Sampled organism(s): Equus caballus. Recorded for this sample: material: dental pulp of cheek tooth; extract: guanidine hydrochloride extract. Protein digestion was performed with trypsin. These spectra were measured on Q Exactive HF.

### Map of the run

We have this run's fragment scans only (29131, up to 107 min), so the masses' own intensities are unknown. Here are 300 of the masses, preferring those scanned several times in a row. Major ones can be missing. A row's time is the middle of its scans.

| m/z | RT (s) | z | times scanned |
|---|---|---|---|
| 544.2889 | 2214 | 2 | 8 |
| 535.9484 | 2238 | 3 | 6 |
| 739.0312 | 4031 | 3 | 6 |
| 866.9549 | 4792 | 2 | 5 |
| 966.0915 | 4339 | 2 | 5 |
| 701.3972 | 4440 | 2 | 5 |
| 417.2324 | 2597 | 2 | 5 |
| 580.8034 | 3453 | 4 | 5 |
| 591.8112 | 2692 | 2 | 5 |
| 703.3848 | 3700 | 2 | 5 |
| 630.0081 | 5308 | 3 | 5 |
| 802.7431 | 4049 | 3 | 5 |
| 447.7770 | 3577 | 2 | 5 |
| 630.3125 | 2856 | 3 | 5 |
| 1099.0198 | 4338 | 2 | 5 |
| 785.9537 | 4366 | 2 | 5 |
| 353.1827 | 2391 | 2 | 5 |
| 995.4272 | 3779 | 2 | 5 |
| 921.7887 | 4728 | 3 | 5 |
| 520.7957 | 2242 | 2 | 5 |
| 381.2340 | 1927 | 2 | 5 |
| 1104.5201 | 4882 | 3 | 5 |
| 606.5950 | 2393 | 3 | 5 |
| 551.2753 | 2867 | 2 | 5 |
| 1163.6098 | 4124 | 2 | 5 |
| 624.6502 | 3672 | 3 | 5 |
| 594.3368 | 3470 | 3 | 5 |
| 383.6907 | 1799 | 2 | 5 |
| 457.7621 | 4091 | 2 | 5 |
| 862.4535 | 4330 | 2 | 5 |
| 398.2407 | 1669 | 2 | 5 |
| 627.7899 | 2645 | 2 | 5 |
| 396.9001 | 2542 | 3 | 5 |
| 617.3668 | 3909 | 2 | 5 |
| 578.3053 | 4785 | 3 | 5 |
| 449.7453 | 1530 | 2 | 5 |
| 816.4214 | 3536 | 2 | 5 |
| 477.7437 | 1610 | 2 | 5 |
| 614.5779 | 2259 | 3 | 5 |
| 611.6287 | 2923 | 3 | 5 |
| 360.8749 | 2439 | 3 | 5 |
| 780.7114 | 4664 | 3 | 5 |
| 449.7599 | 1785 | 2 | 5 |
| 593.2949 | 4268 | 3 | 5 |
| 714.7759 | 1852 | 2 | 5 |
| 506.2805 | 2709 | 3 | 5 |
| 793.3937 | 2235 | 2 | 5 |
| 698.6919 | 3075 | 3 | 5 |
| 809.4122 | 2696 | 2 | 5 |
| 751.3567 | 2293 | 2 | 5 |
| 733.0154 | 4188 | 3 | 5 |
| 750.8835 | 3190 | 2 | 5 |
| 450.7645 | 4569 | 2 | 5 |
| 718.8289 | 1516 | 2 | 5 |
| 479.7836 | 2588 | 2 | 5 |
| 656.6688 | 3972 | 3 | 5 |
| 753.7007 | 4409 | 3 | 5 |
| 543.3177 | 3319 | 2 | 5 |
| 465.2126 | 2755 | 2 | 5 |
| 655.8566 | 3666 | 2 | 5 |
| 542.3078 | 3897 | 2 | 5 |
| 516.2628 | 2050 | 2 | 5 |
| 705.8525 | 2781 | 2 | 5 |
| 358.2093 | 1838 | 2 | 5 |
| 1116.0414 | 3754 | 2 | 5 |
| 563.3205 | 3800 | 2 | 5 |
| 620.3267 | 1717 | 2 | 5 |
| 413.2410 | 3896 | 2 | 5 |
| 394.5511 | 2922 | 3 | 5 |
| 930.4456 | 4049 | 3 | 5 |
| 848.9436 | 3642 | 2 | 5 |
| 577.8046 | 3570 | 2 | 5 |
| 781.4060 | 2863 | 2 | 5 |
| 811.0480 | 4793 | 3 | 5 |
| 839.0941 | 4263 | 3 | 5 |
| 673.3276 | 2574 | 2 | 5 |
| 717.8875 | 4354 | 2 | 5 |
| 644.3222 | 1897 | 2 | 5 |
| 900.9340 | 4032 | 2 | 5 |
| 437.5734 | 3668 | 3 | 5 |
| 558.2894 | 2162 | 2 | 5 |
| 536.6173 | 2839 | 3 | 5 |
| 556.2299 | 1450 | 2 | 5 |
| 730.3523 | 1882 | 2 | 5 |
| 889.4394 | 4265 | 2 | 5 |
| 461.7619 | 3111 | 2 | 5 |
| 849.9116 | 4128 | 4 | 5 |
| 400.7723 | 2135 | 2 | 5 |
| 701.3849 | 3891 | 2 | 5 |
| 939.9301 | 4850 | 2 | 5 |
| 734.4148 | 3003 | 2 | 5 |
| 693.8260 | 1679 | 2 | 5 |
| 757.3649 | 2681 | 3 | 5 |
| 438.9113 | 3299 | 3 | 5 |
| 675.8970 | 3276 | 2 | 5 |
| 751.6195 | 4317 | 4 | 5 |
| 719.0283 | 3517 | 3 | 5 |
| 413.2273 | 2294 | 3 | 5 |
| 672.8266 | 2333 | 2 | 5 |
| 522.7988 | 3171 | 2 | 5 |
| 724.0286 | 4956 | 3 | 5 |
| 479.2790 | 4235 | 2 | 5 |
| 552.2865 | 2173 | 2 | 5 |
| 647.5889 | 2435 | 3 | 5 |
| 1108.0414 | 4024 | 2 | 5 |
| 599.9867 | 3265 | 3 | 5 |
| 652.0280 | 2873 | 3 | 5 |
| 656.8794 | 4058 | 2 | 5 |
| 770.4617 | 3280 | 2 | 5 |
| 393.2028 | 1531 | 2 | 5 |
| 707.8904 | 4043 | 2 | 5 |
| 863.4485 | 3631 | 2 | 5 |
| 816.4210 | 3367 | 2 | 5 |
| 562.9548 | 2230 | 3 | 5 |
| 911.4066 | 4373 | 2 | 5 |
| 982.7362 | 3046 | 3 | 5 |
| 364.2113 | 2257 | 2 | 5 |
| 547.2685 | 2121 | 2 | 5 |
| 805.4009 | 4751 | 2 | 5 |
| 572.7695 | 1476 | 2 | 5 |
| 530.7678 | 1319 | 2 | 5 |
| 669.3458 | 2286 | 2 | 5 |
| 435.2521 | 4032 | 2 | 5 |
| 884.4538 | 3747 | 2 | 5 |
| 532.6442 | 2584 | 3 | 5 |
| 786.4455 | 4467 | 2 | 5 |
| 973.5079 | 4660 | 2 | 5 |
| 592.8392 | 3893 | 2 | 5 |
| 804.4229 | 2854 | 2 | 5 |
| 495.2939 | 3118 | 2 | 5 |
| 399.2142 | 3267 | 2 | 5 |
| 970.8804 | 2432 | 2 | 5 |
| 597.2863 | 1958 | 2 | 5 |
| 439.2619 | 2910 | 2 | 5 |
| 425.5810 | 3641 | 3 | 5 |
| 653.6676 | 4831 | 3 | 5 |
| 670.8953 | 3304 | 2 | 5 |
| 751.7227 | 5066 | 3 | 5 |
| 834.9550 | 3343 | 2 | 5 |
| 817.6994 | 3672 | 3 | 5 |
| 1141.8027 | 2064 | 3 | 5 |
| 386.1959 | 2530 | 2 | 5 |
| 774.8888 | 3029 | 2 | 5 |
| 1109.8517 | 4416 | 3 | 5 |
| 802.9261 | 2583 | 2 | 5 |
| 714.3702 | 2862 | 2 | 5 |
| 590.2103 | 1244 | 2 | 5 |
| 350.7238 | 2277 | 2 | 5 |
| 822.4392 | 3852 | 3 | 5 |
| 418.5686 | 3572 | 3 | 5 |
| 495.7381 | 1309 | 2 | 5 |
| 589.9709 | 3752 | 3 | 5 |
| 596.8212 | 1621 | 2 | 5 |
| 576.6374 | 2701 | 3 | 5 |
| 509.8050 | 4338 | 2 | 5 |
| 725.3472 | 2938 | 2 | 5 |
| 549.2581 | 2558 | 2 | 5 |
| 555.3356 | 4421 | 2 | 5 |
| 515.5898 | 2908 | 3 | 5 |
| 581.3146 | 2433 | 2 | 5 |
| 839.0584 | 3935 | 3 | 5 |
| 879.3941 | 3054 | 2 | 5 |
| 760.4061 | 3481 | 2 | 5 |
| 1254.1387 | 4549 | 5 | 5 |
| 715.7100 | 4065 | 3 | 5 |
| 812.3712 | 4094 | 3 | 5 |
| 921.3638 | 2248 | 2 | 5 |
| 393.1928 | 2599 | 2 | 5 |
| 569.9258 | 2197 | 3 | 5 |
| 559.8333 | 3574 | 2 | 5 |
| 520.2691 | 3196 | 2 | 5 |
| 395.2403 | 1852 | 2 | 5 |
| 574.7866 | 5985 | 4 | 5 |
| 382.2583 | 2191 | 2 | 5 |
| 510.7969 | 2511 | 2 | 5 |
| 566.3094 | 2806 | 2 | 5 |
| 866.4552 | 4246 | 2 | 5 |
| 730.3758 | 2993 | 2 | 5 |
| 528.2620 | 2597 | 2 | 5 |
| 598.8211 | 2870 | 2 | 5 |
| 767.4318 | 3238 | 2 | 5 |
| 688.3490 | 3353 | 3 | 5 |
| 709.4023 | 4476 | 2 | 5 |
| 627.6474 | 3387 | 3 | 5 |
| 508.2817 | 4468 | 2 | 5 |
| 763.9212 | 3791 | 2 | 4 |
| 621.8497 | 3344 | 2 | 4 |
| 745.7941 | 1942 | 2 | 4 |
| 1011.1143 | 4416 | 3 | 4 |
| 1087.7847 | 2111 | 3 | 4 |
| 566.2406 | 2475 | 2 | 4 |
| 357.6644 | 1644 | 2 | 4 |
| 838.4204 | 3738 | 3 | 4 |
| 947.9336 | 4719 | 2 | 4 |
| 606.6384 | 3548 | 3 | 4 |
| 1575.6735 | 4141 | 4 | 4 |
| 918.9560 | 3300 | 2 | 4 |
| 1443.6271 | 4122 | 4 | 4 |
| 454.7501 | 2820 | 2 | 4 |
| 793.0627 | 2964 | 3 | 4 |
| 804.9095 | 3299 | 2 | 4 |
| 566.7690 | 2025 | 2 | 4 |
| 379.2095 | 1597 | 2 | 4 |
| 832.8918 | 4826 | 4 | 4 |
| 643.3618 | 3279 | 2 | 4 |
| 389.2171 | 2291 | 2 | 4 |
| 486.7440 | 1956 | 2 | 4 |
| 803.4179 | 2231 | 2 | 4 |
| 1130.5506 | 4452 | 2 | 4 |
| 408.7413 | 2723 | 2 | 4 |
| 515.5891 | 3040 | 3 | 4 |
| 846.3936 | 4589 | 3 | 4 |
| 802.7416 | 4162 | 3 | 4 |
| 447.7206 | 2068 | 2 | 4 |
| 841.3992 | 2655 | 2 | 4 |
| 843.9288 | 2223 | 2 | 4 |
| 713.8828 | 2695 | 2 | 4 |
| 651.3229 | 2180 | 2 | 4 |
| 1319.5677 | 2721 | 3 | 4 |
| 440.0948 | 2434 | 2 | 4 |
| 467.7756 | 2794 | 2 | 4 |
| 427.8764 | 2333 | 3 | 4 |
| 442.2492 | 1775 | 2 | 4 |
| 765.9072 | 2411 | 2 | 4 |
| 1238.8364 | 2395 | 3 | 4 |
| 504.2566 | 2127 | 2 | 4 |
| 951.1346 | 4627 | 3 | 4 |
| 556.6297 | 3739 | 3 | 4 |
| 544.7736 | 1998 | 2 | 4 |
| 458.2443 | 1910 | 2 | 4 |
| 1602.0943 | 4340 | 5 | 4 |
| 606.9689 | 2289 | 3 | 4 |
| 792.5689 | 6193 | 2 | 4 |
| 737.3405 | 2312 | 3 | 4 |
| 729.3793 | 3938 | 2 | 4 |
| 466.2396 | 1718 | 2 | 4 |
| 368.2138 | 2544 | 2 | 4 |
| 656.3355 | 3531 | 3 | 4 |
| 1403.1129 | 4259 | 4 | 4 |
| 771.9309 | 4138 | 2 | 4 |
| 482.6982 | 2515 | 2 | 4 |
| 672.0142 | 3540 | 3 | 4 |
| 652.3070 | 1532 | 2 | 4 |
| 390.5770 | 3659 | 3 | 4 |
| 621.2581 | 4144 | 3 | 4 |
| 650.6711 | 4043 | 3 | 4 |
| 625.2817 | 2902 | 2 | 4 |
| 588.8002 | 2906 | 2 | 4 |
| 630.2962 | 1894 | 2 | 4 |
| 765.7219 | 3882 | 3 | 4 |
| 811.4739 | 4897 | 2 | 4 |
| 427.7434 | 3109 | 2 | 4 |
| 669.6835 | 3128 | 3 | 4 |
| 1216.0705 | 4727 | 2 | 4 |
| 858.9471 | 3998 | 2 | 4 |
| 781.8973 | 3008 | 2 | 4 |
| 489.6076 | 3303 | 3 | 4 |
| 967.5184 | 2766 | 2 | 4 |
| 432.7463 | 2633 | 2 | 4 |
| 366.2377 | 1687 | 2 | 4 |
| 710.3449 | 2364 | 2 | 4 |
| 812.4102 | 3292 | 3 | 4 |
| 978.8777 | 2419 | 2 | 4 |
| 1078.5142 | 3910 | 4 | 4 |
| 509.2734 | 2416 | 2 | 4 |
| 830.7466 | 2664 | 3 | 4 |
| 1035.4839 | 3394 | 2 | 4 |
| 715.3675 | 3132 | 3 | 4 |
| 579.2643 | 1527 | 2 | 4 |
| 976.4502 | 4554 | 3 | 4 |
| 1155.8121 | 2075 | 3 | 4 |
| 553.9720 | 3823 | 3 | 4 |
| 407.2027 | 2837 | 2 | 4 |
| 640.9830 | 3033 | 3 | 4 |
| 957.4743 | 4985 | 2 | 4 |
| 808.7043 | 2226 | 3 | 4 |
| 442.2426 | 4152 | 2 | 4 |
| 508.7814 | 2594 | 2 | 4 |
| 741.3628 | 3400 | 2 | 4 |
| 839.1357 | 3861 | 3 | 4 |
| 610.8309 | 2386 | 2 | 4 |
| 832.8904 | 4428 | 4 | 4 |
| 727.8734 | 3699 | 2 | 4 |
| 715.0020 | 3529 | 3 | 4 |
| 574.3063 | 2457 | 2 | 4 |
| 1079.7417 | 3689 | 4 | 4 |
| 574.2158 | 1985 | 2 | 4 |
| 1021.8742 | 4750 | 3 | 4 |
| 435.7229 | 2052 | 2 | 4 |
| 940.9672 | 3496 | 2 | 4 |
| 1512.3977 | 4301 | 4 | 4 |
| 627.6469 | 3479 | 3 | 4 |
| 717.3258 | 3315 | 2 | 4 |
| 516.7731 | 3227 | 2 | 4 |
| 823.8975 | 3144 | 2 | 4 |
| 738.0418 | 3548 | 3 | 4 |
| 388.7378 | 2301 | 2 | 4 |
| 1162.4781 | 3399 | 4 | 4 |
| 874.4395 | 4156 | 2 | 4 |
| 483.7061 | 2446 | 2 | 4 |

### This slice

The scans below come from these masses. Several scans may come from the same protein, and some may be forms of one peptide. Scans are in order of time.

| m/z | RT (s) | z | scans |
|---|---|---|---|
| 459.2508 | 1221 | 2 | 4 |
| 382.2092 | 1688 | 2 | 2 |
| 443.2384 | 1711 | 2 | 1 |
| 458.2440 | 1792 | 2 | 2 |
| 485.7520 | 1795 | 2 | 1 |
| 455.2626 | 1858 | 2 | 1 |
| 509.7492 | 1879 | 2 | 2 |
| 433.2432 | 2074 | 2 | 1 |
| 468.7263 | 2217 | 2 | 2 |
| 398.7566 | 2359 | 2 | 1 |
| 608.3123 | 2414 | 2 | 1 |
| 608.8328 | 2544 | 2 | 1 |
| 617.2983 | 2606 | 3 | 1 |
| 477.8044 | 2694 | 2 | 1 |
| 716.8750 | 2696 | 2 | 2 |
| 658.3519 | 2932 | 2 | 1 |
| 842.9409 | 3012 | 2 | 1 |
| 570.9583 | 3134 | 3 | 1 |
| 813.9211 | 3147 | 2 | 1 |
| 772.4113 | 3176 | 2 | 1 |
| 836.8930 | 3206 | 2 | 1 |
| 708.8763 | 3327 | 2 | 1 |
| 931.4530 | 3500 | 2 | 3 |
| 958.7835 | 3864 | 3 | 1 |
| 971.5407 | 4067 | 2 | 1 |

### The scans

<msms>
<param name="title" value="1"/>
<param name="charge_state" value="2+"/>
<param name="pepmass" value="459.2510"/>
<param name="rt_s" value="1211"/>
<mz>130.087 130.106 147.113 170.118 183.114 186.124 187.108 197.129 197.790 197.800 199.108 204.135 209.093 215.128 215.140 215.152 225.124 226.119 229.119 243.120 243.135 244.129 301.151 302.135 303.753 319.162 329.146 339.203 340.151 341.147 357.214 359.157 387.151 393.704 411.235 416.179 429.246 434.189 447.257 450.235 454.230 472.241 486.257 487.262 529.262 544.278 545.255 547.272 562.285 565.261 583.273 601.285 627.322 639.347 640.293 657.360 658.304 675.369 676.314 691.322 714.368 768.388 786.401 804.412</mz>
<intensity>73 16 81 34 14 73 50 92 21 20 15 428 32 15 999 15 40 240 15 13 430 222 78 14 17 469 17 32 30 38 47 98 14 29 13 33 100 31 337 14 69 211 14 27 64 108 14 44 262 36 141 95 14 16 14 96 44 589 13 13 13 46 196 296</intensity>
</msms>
Putative IDs:
* LEDKDGLK (prob. 0.98)
Peak assignments:
| m/z | ion |
|---|---|
| 130.087 | y1-NH3 |
| 147.113 | y1 |
| 215.140 | a2 |
| 225.124 | b2-H2O |
| 243.135 | b2 |
| 244.129 | internal-DK |
| 301.151 | internal-KDG |
| 340.151 | b3-H2O |
| 359.157 | internal-DKD |
| 393.704 | y7-H2O²⁺ |
| 416.179 | internal-DKDG |
| 486.257 | b4 |
| 583.273 | b5-H2O |
| 601.285 | b5 |
| 640.293 | b6-H2O |
| 657.360 | y6-H2O |
| 658.304 | b6 |
| 675.369 | y6 |
| 786.401 | y7-H2O |
| 804.412 | y7 |

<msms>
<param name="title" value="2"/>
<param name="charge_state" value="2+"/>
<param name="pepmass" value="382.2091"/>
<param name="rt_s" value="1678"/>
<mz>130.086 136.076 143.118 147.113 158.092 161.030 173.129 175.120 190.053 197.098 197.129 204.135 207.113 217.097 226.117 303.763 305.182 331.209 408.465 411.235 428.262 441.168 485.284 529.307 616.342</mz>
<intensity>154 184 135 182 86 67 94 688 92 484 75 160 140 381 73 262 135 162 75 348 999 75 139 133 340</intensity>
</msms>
Putative IDs:
* FSTPGVR (prob. 0.99)
Peak assignments:
| m/z | ion |
|---|---|
| 158.092 | y1-NH3 |
| 175.120 | y1 |
| 207.113 | a2 |
| 217.097 | b2-H2O |
| 331.209 | y3 |
| 411.235 | y4-NH3 |
| 428.262 | y4 |
| 529.307 | y5 |
| 616.342 | y6 |

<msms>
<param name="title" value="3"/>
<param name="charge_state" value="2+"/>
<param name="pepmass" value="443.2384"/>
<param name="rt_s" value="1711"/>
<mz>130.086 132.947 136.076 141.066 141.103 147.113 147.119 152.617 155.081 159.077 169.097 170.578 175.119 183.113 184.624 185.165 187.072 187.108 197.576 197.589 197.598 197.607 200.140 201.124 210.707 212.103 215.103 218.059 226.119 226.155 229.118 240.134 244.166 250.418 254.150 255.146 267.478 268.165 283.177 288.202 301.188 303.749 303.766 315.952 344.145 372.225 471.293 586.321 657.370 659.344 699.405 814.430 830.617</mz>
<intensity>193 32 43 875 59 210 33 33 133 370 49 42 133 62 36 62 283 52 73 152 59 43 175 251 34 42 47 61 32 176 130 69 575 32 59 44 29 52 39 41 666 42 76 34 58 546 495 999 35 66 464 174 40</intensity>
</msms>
Putative IDs:
* ADIDVAGPK (prob. 0.99)
Peak assignments:
| m/z | ion |
|---|---|
| 130.086 | y1-NH3 |
| 147.113 | y1 |
| 155.081 | internal-GP |
| 159.077 | a2 |
| 187.072 | b2 |
| 187.108 | internal-DV-CO |
| 201.124 | internal-DI-CO |
| 215.103 | internal-DV |
| 226.119 | internal-AGP |
| 226.155 | y2-H2O |
| 229.118 | internal-DI |
| 244.166 | y2 |
| 283.177 | y3-H2O |
| 301.188 | y3 |
| 344.145 | internal-DID |
| 372.225 | y4 |
| 471.293 | y5 |
| 586.321 | y6 |
| 699.405 | y7 |
| 814.430 | y8 |

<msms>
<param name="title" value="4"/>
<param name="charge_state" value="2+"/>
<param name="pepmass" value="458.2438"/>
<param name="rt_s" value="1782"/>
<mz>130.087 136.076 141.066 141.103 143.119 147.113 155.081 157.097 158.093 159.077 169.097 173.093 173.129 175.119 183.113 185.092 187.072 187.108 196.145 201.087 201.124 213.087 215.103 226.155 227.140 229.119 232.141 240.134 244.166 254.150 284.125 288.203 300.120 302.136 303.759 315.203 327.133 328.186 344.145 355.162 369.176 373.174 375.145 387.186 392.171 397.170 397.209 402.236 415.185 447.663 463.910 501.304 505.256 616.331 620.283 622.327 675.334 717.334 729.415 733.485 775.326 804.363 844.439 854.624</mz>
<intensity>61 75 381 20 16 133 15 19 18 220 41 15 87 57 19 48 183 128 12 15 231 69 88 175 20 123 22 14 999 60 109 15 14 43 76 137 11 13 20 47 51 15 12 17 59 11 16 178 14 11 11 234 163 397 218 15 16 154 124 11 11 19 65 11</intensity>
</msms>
Putative IDs:
* ADIDVSAPK (prob. 0.98)
Peak assignments:
| m/z | ion |
|---|---|
| 130.087 | y1-NH3 |
| 141.103 | internal-AP-CO |
| 147.113 | y1 |
| 159.077 | a2 |
| 169.097 | internal-AP |
| 187.072 | b2 |
| 187.108 | internal-VS |
| 215.103 | internal-DV |
| 226.155 | y2-H2O |
| 227.140 | y2-NH3 |
| 229.119 | internal-DI |
| 244.166 | y2 |
| 284.125 | internal-DVS-H2O |
| 302.136 | internal-DVS |
| 315.203 | y3 |
| 328.186 | internal-IDV |
| 344.145 | internal-DID |
| 373.174 | internal-DVSA |
| 387.186 | a4 |
| 397.170 | b4-H2O |
| 402.236 | y4 |
| 415.185 | b4 |
| 501.304 | y5 |
| 616.331 | y6 |
| 729.415 | y7 |
| 844.439 | y8 |
Further peaks fit a co-eluting peptide: ISPDLC[Carbamidomethyl]GR, charge 2, m/z 459.23; its peaks: y1 175.119, b2 201.124, y2 232.141, y3 392.171, y4 505.256, y5 620.283, y6 717.334, y7 804.363

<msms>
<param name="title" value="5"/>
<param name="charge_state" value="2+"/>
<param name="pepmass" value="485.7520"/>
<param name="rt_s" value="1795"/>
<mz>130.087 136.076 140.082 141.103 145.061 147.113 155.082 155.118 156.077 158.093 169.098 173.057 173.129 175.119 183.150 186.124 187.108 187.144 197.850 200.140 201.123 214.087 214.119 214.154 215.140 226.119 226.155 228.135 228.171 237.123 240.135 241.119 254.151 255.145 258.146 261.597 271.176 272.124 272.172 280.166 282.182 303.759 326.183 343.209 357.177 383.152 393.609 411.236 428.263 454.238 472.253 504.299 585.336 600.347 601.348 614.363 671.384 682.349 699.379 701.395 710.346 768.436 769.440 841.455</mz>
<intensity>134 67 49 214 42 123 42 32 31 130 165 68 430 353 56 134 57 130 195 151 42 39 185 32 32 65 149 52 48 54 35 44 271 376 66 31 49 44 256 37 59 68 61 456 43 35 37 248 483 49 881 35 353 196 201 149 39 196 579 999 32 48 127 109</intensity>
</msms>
Putative IDs:
* GDVNIEAPR (prob. 0.99)
Peak assignments:
| m/z | ion |
|---|---|
| 145.061 | a2 |
| 158.093 | y1-NH3 |
| 173.057 | b2 |
| 175.119 | y1 |
| 255.145 | y2-NH3 |
| 272.124 | b3 |
| 272.172 | y2 |
| 326.183 | y3-NH3 |
| 343.209 | y3 |
| 357.177 | internal-NIE |
| 454.238 | y4-H2O |
| 472.253 | y4 |
| 585.336 | y5 |
| 682.349 | y6-NH3 |
| 699.379 | y6 |

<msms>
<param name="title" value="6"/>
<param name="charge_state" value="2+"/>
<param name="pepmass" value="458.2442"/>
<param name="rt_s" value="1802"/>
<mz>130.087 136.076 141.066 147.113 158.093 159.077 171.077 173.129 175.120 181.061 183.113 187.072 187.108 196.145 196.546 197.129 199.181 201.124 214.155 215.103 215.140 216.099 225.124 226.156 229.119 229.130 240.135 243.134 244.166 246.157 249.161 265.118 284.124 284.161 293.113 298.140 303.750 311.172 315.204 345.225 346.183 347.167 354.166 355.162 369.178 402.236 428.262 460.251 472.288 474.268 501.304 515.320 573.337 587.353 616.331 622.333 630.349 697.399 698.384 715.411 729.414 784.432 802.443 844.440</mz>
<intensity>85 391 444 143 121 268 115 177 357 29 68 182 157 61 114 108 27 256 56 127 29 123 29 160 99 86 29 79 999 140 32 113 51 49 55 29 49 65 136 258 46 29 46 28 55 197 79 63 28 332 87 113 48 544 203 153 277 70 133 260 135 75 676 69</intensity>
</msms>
The same precursor as scan 4 and at about the same time. Recurring here: that scan's y1, y2, y3, y4, y5, y6, y7 and y8.
Putative IDs:
* ADIDVSAPK (prob. 0.50)
* ADVDISAPK (prob. 0.35)
Another sequence also explains some of the peaks.
Peak assignments for the first candidate:
| m/z | ion |
|---|---|
| 130.087 | y1-NH3 |
| 147.113 | y1 |
| 159.077 | a2 |
| 187.072 | b2 |
| 226.156 | y2-H2O |
| 244.166 | y2 |
| 315.204 | y3 |
| 402.236 | y4 |
| 501.304 | y5 |
| 616.331 | y6 |
| 729.414 | y7 |
| 844.440 | y8 |
Further peaks fit a co-eluting peptide: ISQLEVAR, charge 2, m/z 458.27; its peaks: y1 175.120, b2 201.124, y2 246.157, y3 345.225, y4 474.268, y5 587.353, y6 715.411, y7 802.443

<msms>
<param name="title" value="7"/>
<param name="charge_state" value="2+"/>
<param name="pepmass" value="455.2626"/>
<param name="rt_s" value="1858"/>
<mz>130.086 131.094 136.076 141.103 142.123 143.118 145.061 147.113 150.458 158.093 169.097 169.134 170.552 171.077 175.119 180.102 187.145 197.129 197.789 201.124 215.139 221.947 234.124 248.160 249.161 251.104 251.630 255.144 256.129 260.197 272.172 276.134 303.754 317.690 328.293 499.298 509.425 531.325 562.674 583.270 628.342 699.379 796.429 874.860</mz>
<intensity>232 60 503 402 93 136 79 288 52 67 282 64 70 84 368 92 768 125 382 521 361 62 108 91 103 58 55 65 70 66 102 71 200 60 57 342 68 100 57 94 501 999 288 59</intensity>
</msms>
Putative IDs:
* IPAENLPR (prob. 0.99)
Peak assignments:
| m/z | ion |
|---|---|
| 158.093 | y1-NH3 |
| 175.119 | y1 |
| 255.144 | y2-NH3 |
| 272.172 | y2 |
| 499.298 | y4 |
| 628.342 | y5 |
| 699.379 | y6 |
| 796.429 | y7 |

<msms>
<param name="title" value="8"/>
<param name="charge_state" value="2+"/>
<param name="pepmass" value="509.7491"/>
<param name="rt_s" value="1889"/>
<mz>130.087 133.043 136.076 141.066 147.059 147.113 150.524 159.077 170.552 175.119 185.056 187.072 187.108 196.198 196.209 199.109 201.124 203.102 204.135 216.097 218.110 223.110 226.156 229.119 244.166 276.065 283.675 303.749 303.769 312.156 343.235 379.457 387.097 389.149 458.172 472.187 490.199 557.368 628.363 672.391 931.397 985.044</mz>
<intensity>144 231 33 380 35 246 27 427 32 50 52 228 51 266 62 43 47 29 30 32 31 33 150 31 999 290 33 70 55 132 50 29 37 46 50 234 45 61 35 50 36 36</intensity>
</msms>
Putative IDs:
* GEC[Carbamidomethyl]DITVPK (prob. 0.99)
Peak assignments:
| m/z | ion |
|---|---|
| 130.087 | y1-NH3 |
| 133.043 | imm(C(cam)) |
| 147.113 | y1 |
| 159.077 | a2 |
| 187.072 | b2 |
| 201.124 | internal-TV |
| 226.156 | y2-H2O |
| 229.119 | internal-DI |
| 244.166 | y2 |
| 276.065 | internal-C[Carbamidomethyl]D |
| 343.235 | y3 |
| 389.149 | internal-C[Carbamidomethyl]DI |
| 490.199 | internal-C[Carbamidomethyl]DIT |
| 557.368 | y5 |
| 672.391 | y6 |

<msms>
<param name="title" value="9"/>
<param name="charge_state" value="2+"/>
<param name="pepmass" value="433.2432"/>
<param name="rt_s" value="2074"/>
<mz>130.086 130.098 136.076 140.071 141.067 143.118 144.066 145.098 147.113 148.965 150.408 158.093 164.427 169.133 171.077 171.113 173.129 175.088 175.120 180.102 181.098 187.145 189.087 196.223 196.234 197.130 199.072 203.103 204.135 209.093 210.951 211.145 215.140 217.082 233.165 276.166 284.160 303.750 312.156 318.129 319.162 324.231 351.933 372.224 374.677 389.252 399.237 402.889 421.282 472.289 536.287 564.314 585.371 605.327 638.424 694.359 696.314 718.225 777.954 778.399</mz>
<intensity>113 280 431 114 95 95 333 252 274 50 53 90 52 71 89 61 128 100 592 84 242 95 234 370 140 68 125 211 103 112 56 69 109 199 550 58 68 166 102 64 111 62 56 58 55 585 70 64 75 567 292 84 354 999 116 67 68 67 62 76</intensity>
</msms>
Putative IDs:
* KFLESGGK (prob. 0.90)
Peak assignments:
| m/z | ion |
|---|---|
| 130.086 | y1-NH3 |
| 147.113 | y1 |
| 204.135 | y2 |
| 276.166 | b2 |
| 372.224 | b3-NH3 |
| 389.252 | b3 |
| 605.327 | b5 |

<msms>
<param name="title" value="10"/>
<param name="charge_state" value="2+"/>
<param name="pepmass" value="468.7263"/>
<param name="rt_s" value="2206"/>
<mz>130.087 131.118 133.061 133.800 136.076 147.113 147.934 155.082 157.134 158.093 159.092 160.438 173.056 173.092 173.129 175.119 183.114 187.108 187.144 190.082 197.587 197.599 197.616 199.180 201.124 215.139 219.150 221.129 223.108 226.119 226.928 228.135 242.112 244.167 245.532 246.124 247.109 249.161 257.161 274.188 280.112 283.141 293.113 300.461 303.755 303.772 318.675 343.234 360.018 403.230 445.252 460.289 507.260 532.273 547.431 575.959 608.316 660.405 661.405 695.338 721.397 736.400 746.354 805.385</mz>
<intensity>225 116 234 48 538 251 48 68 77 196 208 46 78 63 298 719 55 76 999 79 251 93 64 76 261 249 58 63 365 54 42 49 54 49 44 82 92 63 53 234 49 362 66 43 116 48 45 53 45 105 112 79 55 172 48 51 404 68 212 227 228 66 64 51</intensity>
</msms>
Putative IDs:
* [Acetyl]-AQYEEVR (prob. 0.99)
Peak assignments:
| m/z | ion |
|---|---|
| 136.076 | imm(Y) |
| 158.093 | y1-NH3 |
| 175.119 | y1 |
| 242.112 | b2 |
| 257.161 | y2-NH3 |
| 274.188 | y2 |
| 403.230 | y3 |
| 532.273 | y4 |
| 695.338 | y5 |
| 805.385 | y6-H2O |

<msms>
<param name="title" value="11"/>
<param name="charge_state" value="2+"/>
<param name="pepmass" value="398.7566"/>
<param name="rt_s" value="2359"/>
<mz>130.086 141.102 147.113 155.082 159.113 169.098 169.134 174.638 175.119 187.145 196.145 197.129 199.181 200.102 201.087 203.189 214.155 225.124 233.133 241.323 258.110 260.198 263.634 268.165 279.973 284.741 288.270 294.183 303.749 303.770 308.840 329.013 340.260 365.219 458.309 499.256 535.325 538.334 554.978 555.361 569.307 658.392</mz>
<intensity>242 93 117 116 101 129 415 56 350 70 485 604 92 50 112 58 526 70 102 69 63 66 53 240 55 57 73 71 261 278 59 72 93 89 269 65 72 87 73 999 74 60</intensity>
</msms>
Putative IDs: no confident match

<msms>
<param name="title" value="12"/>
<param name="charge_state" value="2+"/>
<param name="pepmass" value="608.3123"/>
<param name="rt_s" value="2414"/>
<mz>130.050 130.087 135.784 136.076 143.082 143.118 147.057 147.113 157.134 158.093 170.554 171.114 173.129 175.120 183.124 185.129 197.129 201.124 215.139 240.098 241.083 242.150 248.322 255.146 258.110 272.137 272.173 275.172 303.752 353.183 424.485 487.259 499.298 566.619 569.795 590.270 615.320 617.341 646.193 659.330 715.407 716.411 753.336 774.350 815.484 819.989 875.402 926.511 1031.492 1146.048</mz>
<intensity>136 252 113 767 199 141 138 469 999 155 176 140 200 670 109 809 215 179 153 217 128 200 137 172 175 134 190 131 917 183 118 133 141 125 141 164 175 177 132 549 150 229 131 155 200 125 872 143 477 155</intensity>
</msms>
Putative IDs:
* ALGVTDC[Carbamidomethyl]LNPR (prob. 0.99)
Peak assignments:
| m/z | ion |
|---|---|
| 143.118 | internal-LG-CO |
| 157.134 | a2 |
| 158.093 | y1-NH3 |
| 171.114 | internal-LG |
| 173.129 | internal-VT-CO |
| 175.120 | y1 |
| 185.129 | b2 |
| 201.124 | internal-VT |
| 242.150 | b3 |
| 255.146 | y2-NH3 |
| 272.173 | y2 |
| 499.298 | y4 |
| 659.330 | y5 |
| 774.350 | y6 |
| 875.402 | y7 |
| 1031.492 | y9 |

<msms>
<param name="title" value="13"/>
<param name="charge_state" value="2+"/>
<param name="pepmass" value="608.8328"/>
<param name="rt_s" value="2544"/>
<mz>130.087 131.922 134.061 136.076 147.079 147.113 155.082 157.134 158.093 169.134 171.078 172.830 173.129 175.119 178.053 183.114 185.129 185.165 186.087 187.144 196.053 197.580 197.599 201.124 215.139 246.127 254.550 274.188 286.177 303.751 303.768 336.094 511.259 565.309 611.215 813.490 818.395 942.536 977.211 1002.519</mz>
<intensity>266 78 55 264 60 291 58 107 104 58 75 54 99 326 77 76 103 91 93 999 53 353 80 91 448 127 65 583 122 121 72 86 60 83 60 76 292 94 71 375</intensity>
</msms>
Putative IDs:
* TIALNSVEDVR (prob. 0.98)
Peak assignments:
| m/z | ion |
|---|---|
| 157.134 | internal-IA-CO |
| 158.093 | y1-NH3 |
| 175.119 | y1 |
| 185.129 | internal-IA |
| 187.144 | a2 |
| 215.139 | b2 |
| 274.188 | y2 |
| 286.177 | b3 |
| 818.395 | y7 |
| 1002.519 | y9 |

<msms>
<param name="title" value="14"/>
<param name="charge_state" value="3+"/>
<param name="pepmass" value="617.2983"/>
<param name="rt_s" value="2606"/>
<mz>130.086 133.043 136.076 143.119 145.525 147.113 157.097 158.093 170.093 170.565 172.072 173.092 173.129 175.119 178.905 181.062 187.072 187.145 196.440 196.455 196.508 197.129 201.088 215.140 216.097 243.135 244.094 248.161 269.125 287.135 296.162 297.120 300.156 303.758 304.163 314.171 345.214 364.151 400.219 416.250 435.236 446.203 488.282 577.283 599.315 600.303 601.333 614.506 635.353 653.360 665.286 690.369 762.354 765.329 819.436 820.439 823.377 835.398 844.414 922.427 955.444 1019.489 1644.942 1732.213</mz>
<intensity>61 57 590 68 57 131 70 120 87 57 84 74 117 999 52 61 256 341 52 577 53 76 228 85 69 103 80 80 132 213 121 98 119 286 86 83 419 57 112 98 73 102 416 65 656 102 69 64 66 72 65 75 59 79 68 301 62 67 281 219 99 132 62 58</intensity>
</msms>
Putative IDs:
* EAYMGNVLQGGEGQAPTK (prob. 0.99)
Peak assignments:
| m/z | ion |
|---|---|
| 130.086 | y1-NH3 |
| 136.076 | imm(Y) |
| 147.113 | y1 |
| 173.092 | a2 |
| 201.088 | b2 |
| 244.094 | internal-GGE |
| 248.161 | y2 |
| 345.214 | y3 |
| 364.151 | b3 |
| 416.250 | y4 |
| 601.333 | y6 |
| 765.329 | b7 |
| 844.414 | y9 |
| 955.444 | y10-NH3 |

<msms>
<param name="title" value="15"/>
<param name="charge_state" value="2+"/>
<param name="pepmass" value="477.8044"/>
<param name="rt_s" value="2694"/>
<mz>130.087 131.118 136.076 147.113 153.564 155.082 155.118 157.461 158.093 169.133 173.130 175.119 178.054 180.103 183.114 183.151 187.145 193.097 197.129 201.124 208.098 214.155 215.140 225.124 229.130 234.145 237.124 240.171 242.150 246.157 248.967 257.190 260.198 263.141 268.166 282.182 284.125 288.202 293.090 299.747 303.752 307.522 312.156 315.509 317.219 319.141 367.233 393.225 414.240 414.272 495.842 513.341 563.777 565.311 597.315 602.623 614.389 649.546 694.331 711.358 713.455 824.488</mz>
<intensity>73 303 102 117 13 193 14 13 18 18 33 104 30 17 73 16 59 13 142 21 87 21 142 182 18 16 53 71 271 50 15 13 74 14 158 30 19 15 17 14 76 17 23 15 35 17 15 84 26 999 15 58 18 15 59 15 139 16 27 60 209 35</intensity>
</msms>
Putative IDs:
* LQVTVPGIK (prob. 0.99)
Peak assignments:
| m/z | ion |
|---|---|
| 130.087 | y1-NH3 |
| 147.113 | y1 |
| 155.082 | internal-PG |
| 169.133 | internal-VP-CO |
| 173.130 | internal-VT-CO |
| 183.114 | internal-VT-H2O |
| 197.129 | internal-VP |
| 201.124 | internal-VT |
| 214.155 | a2 |
| 225.124 | b2-NH3 |
| 242.150 | b2 |
| 260.198 | y2 |
| 268.166 | internal-PGI |
| 317.219 | y3 |
| 367.233 | internal-VPGI |
| 414.272 | y4 |
| 513.341 | y5 |
| 614.389 | y6 |
| 713.455 | y7 |
| 824.488 | y8-NH3 |

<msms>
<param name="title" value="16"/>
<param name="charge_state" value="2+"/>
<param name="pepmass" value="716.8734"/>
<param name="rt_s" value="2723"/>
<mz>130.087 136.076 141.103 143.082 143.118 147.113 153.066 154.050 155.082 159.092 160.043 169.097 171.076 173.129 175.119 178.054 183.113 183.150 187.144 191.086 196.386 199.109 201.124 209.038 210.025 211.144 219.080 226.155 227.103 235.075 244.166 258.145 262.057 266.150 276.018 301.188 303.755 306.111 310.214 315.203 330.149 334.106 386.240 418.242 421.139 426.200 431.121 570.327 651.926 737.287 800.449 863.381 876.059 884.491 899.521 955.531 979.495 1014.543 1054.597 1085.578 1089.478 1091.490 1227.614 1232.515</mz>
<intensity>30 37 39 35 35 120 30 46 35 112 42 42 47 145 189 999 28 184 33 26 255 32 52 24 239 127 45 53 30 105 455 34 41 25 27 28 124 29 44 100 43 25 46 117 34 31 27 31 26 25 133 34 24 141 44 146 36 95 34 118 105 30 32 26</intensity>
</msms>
Putative IDs:
* ISM[Oxidation]ADVDLSVAAPK (prob. 0.99)
Peak assignments:
| m/z | ion |
|---|---|
| 130.087 | y1-NH3 |
| 147.113 | y1 |
| 173.129 | a2 |
| 183.113 | b2-H2O |
| 201.124 | b2 |
| 226.155 | y2-H2O |
| 244.166 | y2 |
| 258.145 | internal-SVA |
| 306.111 | internal-SM[Oxidation]A |
| 315.203 | y3 |
| 330.149 | b3-H2O |
| 334.106 | internal-M[Oxidation]AD |
| 386.240 | y4 |
| 421.139 | internal-SM[Oxidation]AD |
| 800.449 | y8 |
| 899.521 | y9 |
| 1014.543 | y10 |
| 1085.578 | y11 |

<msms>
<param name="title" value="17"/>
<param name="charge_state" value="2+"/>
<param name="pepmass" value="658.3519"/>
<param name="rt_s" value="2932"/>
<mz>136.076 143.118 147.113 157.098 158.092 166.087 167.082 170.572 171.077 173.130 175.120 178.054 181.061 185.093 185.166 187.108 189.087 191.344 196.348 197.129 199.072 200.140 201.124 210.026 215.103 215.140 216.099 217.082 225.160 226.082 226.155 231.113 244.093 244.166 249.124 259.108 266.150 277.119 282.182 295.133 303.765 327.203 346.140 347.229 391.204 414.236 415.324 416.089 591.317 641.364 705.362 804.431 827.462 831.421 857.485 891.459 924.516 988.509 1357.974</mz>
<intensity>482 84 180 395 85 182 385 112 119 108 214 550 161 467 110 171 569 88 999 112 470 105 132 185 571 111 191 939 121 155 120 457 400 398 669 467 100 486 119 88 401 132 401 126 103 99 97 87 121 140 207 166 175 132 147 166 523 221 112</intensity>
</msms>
Putative IDs:
* VDLPSVNLSM[Oxidation]PK (prob. 0.90)
Peak assignments:
| m/z | ion |
|---|---|
| 147.113 | y1 |
| 187.108 | a2 |
| 215.103 | b2 |
| 226.155 | y2-H2O |
| 244.166 | y2 |
| 327.203 | y3-CH4SO |
| 391.204 | y3 |
| 414.236 | y4-CH4SO |
| 591.317 | y5 |
| 641.364 | y6-CH4SO |
| 705.362 | y6 |
| 804.431 | y7 |
| 827.462 | y8-CH4SO |
| 891.459 | y8 |
| 924.516 | y9-CH4SO |
| 988.509 | y9 |

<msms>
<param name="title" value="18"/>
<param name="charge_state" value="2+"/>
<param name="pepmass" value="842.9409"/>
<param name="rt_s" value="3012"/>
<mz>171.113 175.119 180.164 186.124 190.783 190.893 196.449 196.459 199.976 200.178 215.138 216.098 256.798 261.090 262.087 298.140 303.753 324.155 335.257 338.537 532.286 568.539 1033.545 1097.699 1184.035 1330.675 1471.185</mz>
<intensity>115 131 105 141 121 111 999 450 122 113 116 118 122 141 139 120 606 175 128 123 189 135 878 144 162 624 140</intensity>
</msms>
Putative IDs:
* LGSPPEAPIQYPYPR (prob. 0.90)
Peak assignments:
| m/z | ion |
|---|---|
| 171.113 | b2 |
| 175.119 | y1 |
| 298.140 | internal-PEA |
| 324.155 | internal-PPE |
| 532.286 | y4 |
| 1033.545 | y8 |
| 1330.675 | y11 |

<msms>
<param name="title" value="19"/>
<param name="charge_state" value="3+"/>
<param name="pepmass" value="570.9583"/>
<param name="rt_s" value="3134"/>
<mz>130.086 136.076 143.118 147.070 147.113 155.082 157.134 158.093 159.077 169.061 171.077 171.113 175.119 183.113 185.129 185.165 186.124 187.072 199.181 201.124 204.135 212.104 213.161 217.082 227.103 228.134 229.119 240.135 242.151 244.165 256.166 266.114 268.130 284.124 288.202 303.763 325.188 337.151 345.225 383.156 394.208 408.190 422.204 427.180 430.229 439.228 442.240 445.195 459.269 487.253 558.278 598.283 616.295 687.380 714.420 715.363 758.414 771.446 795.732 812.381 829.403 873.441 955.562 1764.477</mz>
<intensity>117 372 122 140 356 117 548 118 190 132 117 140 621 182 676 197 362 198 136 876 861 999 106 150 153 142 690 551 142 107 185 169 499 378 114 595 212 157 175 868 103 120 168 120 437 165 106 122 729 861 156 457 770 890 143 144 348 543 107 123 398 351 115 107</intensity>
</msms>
Putative IDs:
* LDIDTPNINVEGPEGK (prob. 0.99)
Peak assignments:
| m/z | ion |
|---|---|
| 130.086 | y1-NH3 |
| 147.113 | y1 |
| 186.124 | y2-H2O |
| 201.124 | a2 |
| 204.135 | y2 |
| 229.119 | b2 |
| 266.114 | internal-EGP-H2O |
| 284.124 | internal-EGP |
| 325.188 | internal-PNI |
| 430.229 | y4 |
| 439.228 | internal-PNIN |
| 445.195 | internal-DIDT |
| 487.253 | y5 |
| 558.278 | b5 |
| 598.283 | y6-H2O |
| 616.295 | y6 |
| 715.363 | y7 |
| 812.381 | y8-NH3 |
| 829.403 | y8 |

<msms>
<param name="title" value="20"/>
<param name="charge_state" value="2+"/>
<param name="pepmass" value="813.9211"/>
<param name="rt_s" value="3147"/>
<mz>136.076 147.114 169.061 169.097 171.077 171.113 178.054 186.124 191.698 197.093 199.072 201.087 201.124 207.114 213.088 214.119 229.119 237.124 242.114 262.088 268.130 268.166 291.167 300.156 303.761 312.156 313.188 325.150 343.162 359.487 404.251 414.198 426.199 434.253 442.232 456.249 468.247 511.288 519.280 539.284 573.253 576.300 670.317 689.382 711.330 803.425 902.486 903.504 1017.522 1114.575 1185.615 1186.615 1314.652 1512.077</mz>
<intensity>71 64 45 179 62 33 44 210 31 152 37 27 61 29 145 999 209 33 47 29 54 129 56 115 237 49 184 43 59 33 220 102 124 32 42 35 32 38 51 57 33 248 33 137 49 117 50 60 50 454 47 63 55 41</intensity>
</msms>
Putative IDs:
* VNVEAPDVNIGDLGSK (prob. 0.99)
Peak assignments:
| m/z | ion |
|---|---|
| 147.114 | y1 |
| 169.097 | internal-AP |
| 171.113 | internal-IG |
| 186.124 | a2 |
| 197.093 | b2-NH3 |
| 201.087 | internal-EA |
| 201.124 | internal-VE-CO |
| 213.088 | internal-PD |
| 214.119 | b2 |
| 229.119 | internal-VE |
| 291.167 | y3 |
| 300.156 | internal-VEA |
| 312.156 | internal-PDV |
| 313.188 | b3 |
| 325.150 | internal-NVE-H2O |
| 343.162 | internal-NVE |
| 404.251 | y4 |
| 414.198 | internal-NVEA |
| 426.199 | internal-PDVN |
| 442.232 | b4 |
| 519.280 | y5 |
| 539.284 | internal-PDVNI |
| 576.300 | y6 |
| 689.382 | y7 |
| 803.425 | y8 |
| 902.486 | y9 |
| 1017.522 | y10 |
| 1114.575 | y11 |
| 1185.615 | y12 |
| 1186.615 | y12 M+1 |
| 1314.652 | y13 |

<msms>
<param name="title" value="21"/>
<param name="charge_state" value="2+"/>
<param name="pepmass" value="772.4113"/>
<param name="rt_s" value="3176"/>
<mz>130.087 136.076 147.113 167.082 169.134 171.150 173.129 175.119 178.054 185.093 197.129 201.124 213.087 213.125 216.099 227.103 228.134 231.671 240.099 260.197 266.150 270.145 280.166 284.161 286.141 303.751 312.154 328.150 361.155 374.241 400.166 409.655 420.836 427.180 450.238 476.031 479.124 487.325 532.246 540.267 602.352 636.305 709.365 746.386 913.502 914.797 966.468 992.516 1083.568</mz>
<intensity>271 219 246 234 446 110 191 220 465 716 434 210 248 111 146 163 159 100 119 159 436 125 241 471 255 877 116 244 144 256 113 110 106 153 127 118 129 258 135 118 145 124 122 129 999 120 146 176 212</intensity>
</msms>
Putative IDs:
* VPSISM[Oxidation]PDVDLNLK (prob. 0.99)
Peak assignments:
| m/z | ion |
|---|---|
| 130.087 | y1-NH3 |
| 147.113 | y1 |
| 169.134 | a2 |
| 197.129 | b2 |
| 260.197 | y2 |
| 266.150 | b3-H2O |
| 284.161 | b3 |
| 312.154 | internal-PDV |
| 374.241 | y3 |
| 427.180 | internal-PDVD |
| 487.325 | y4 |
| 532.246 | internal-PSISM[Oxidation] |
| 540.267 | internal-PDVDL |
| 602.352 | y5 |
| 913.502 | y8 |
| 1083.568 | y10-CH4SO |

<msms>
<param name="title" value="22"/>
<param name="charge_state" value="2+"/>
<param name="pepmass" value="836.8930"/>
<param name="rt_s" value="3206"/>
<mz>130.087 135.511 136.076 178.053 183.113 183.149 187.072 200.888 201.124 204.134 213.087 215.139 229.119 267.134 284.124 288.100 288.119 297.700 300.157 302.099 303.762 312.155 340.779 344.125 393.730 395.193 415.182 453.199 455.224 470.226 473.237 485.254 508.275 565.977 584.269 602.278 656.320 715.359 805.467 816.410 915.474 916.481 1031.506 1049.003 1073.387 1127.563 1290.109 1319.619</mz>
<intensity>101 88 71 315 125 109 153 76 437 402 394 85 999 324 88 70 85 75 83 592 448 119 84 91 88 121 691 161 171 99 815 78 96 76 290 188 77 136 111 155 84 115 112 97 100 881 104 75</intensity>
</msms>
Putative IDs:
* LDADMPDVTLEGPDGK (prob. 0.99)
Peak assignments:
| m/z | ion |
|---|---|
| 130.087 | y1-NH3 |
| 187.072 | internal-DA |
| 201.124 | a2 |
| 204.134 | y2 |
| 213.087 | internal-PD |
| 215.139 | internal-TL |
| 229.119 | b2 |
| 284.124 | internal-EGP |
| 300.157 | b3 |
| 302.099 | internal-DAD |
| 312.155 | internal-PDV |
| 344.125 | internal-DMP |
| 415.182 | b4 |
| 455.224 | y5-H2O |
| 473.237 | y5 |
| 584.269 | y6-H2O |
| 602.278 | y6 |
| 715.359 | y7 |
| 816.410 | y8 |
| 915.474 | y9 |
| 1127.563 | y11 |

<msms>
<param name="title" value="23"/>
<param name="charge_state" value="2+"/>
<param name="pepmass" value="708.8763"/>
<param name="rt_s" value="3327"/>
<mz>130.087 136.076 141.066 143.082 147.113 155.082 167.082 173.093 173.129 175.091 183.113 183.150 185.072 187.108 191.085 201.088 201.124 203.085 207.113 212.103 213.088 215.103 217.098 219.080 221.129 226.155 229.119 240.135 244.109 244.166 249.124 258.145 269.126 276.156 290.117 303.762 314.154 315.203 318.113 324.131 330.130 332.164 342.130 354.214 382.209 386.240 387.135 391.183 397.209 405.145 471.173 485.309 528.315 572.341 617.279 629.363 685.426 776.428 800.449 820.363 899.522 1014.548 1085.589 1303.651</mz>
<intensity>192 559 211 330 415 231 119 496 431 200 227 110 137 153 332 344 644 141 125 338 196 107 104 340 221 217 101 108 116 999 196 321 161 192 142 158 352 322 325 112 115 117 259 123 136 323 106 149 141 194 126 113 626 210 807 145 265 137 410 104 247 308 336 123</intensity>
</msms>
Against scan 16, this peptide measures about 15.99 Da lighter. Shared peaks include scan 16's y1, y2, y3, y4, y8, y9, y10 and y11.
Putative IDs:
* ISMADVDLSVAAPK (prob. 0.99)
Peak assignments:
| m/z | ion |
|---|---|
| 130.087 | y1-NH3 |
| 147.113 | y1 |
| 173.129 | a2 |
| 183.113 | b2-H2O |
| 201.124 | b2 |
| 226.155 | y2-H2O |
| 240.135 | internal-AAP |
| 244.166 | y2 |
| 258.145 | internal-SVA |
| 290.117 | internal-SMA |
| 314.154 | b3-H2O |
| 315.203 | y3 |
| 318.113 | internal-MAD |
| 330.130 | internal-DVD |
| 332.164 | b3 |
| 386.240 | y4 |
| 405.145 | internal-SMAD |
| 485.309 | y5 |
| 572.341 | y6 |
| 685.426 | y7 |
| 800.449 | y8 |
| 899.522 | y9 |
| 1014.548 | y10 |
| 1085.589 | y11 |
| 1303.651 | y13 |

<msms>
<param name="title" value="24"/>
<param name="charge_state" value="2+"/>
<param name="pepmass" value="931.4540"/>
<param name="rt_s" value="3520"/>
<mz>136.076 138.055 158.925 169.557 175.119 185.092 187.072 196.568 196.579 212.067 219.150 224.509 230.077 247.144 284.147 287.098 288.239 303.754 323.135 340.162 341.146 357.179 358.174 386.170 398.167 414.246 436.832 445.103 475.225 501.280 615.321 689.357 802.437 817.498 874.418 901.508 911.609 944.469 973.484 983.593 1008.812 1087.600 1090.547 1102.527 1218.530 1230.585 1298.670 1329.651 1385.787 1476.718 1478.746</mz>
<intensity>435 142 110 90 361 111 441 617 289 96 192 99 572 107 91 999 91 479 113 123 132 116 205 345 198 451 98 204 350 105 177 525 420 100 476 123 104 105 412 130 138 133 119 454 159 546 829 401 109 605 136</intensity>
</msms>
Putative IDs:
* DNGVFVQEVMQNSPAAR (prob. 0.99)
Peak assignments:
| m/z | ion |
|---|---|
| 175.119 | y1 |
| 185.092 | internal-SP |
| 212.067 | b2-H2O |
| 219.150 | internal-VF-CO |
| 230.077 | b2 |
| 247.144 | internal-VF |
| 287.098 | b3 |
| 357.179 | internal-VQE |
| 358.174 | a4 |
| 386.170 | b4 |
| 414.246 | y4 |
| 501.280 | y5 |
| 615.321 | y6 |
| 874.418 | y8 |
| 973.484 | y9 |
| 1102.527 | y10 |
| 1230.585 | y11 |
| 1329.651 | y12 |
| 1476.718 | y13 |

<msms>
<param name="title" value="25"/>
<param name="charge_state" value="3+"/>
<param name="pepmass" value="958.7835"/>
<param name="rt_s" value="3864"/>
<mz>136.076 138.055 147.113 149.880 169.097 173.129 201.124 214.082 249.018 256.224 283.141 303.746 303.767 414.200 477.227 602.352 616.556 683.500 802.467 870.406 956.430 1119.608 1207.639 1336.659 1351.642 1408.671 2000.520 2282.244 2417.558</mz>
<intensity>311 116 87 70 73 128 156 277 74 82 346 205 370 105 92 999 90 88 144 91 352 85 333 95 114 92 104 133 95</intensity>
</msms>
Putative IDs:
* ISENSYSLDDLEVGPGQLSSSAFNSEK isolated at M+1 (prob. 0.50)
* ISEN[Deamidated]SYSLDDLEVGPGQLSSSAFNSEK (prob. 0.10)
The 1 Da shift has two readings: isotope or deamidation.
Peak assignments for the first candidate:
| m/z | ion |
|---|---|
| 136.076 | imm(Y) |
| 147.113 | y1 |
| 173.129 | a2 |
| 201.124 | b2 |
| 283.141 | internal-PGQ |
| 477.227 | y4 |
| 956.430 | y9 |
| 1351.642 | y13 |
| 1408.671 | y14 |

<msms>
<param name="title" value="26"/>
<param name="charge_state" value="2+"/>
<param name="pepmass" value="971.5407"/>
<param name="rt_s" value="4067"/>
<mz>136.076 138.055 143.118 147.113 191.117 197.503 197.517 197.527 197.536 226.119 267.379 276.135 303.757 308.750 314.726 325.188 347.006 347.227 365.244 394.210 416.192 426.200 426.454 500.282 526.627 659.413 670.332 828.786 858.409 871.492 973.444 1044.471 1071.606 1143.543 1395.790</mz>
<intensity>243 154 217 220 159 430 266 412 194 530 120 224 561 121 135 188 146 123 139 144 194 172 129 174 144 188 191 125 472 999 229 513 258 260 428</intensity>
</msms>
Putative IDs:
* AFGISAPQVSIPDVNVSLK (prob. 0.90)
Peak assignments:
| m/z | ion |
|---|---|
| 147.113 | y1 |
| 191.117 | a2 |
| 276.135 | b3 |
| 325.188 | internal-PQV |
| 347.227 | y3 |
| 426.200 | internal-PDVN |
| 659.413 | y6 |
| 871.492 | y8 |
| 1071.606 | y10 |
| 1395.790 | y13 |
Further peaks fit a co-eluting peptide: QVYEEEYGSNLEDDVVADTSGFYQR, charge 3, m/z 971.76; its peaks: y5 670.332, y7 858.409, y8 973.444, y9 1044.471, y10 1143.543

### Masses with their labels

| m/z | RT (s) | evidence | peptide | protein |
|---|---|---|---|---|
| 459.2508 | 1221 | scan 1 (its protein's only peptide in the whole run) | LEDKDGLK | TRPS1 (rests on one peptide) |
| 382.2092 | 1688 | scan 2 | FSTPGVR | AHNAK |
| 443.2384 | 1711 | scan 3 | ADIDVAGPK | AHNAK |
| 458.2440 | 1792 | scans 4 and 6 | ADIDVSAPK | AHNAK |
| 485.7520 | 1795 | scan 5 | GDVNIEAPR | AHNAK |
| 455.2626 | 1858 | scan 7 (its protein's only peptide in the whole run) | IPAENLPR | SIRT5 (rests on one peptide) |
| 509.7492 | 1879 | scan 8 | GEC[Carbamidomethyl]DITVPK | AHNAK |
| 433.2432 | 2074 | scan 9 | KFLESGGK | GULP1 |
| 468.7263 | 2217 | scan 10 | [Acetyl]-AQYEEVR | TXNDC17 |
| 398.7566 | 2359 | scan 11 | unknown | - |
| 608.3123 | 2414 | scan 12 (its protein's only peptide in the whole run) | ALGVTDC[Carbamidomethyl]LNPR | Enoyl reductase (ER) domain-containing protein (A0A3Q2I076) (rests on one peptide) |
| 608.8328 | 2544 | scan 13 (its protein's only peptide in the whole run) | TIALNSVEDVR | TIMM50 (rests on one peptide) |
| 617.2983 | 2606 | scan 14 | EAYMGNVLQGGEGQAPTK | ACAT1 |
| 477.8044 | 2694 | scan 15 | LQVTVPGIK | AHNAK |
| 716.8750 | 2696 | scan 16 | ISM[Oxidation]ADVDLSVAAPK | AHNAK |
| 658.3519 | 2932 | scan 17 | VDLPSVNLSM[Oxidation]PK | AHNAK |
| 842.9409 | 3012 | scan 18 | LGSPPEAPIQYPYPR | LIMA1 |
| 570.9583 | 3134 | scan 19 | LDIDTPNINVEGPEGK | AHNAK |
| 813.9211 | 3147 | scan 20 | VNVEAPDVNIGDLGSK | AHNAK |
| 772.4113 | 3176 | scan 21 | VPSISM[Oxidation]PDVDLNLK | AHNAK |
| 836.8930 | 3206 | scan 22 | LDADMPDVTLEGPDGK | AHNAK |
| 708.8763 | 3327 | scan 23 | ISMADVDLSVAAPK | AHNAK |
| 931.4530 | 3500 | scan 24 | DNGVFVQEVMQNSPAAR | AHNAK |
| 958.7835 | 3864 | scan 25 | ISENSYSLDDLEVGPGQLSSSAFNSEK isolated at M+1 (uncertain) | LIMA1, if the peptide is right |
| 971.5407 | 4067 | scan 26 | AFGISAPQVSIPDVNVSLK | AHNAK |

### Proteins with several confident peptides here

- Scans 2, 3, 4, 5, 8, 15, 16, 17, 19, 20, 21, 22, 23, 24 and 26: 14 peptides of AHNAK nucleoprotein (AHNAK, A0A3Q2HJF2). These scans cover residues 30-46, 241-249, 569-582, 636-642, 664-679, 713-721, 1409-1417, 2347-2362, 2446-2459, 2533-2541, 3490-3498, 4415-4430, 5175-5193 and 5274-5285 of its 5885 residues. Scan 6 may belong here too.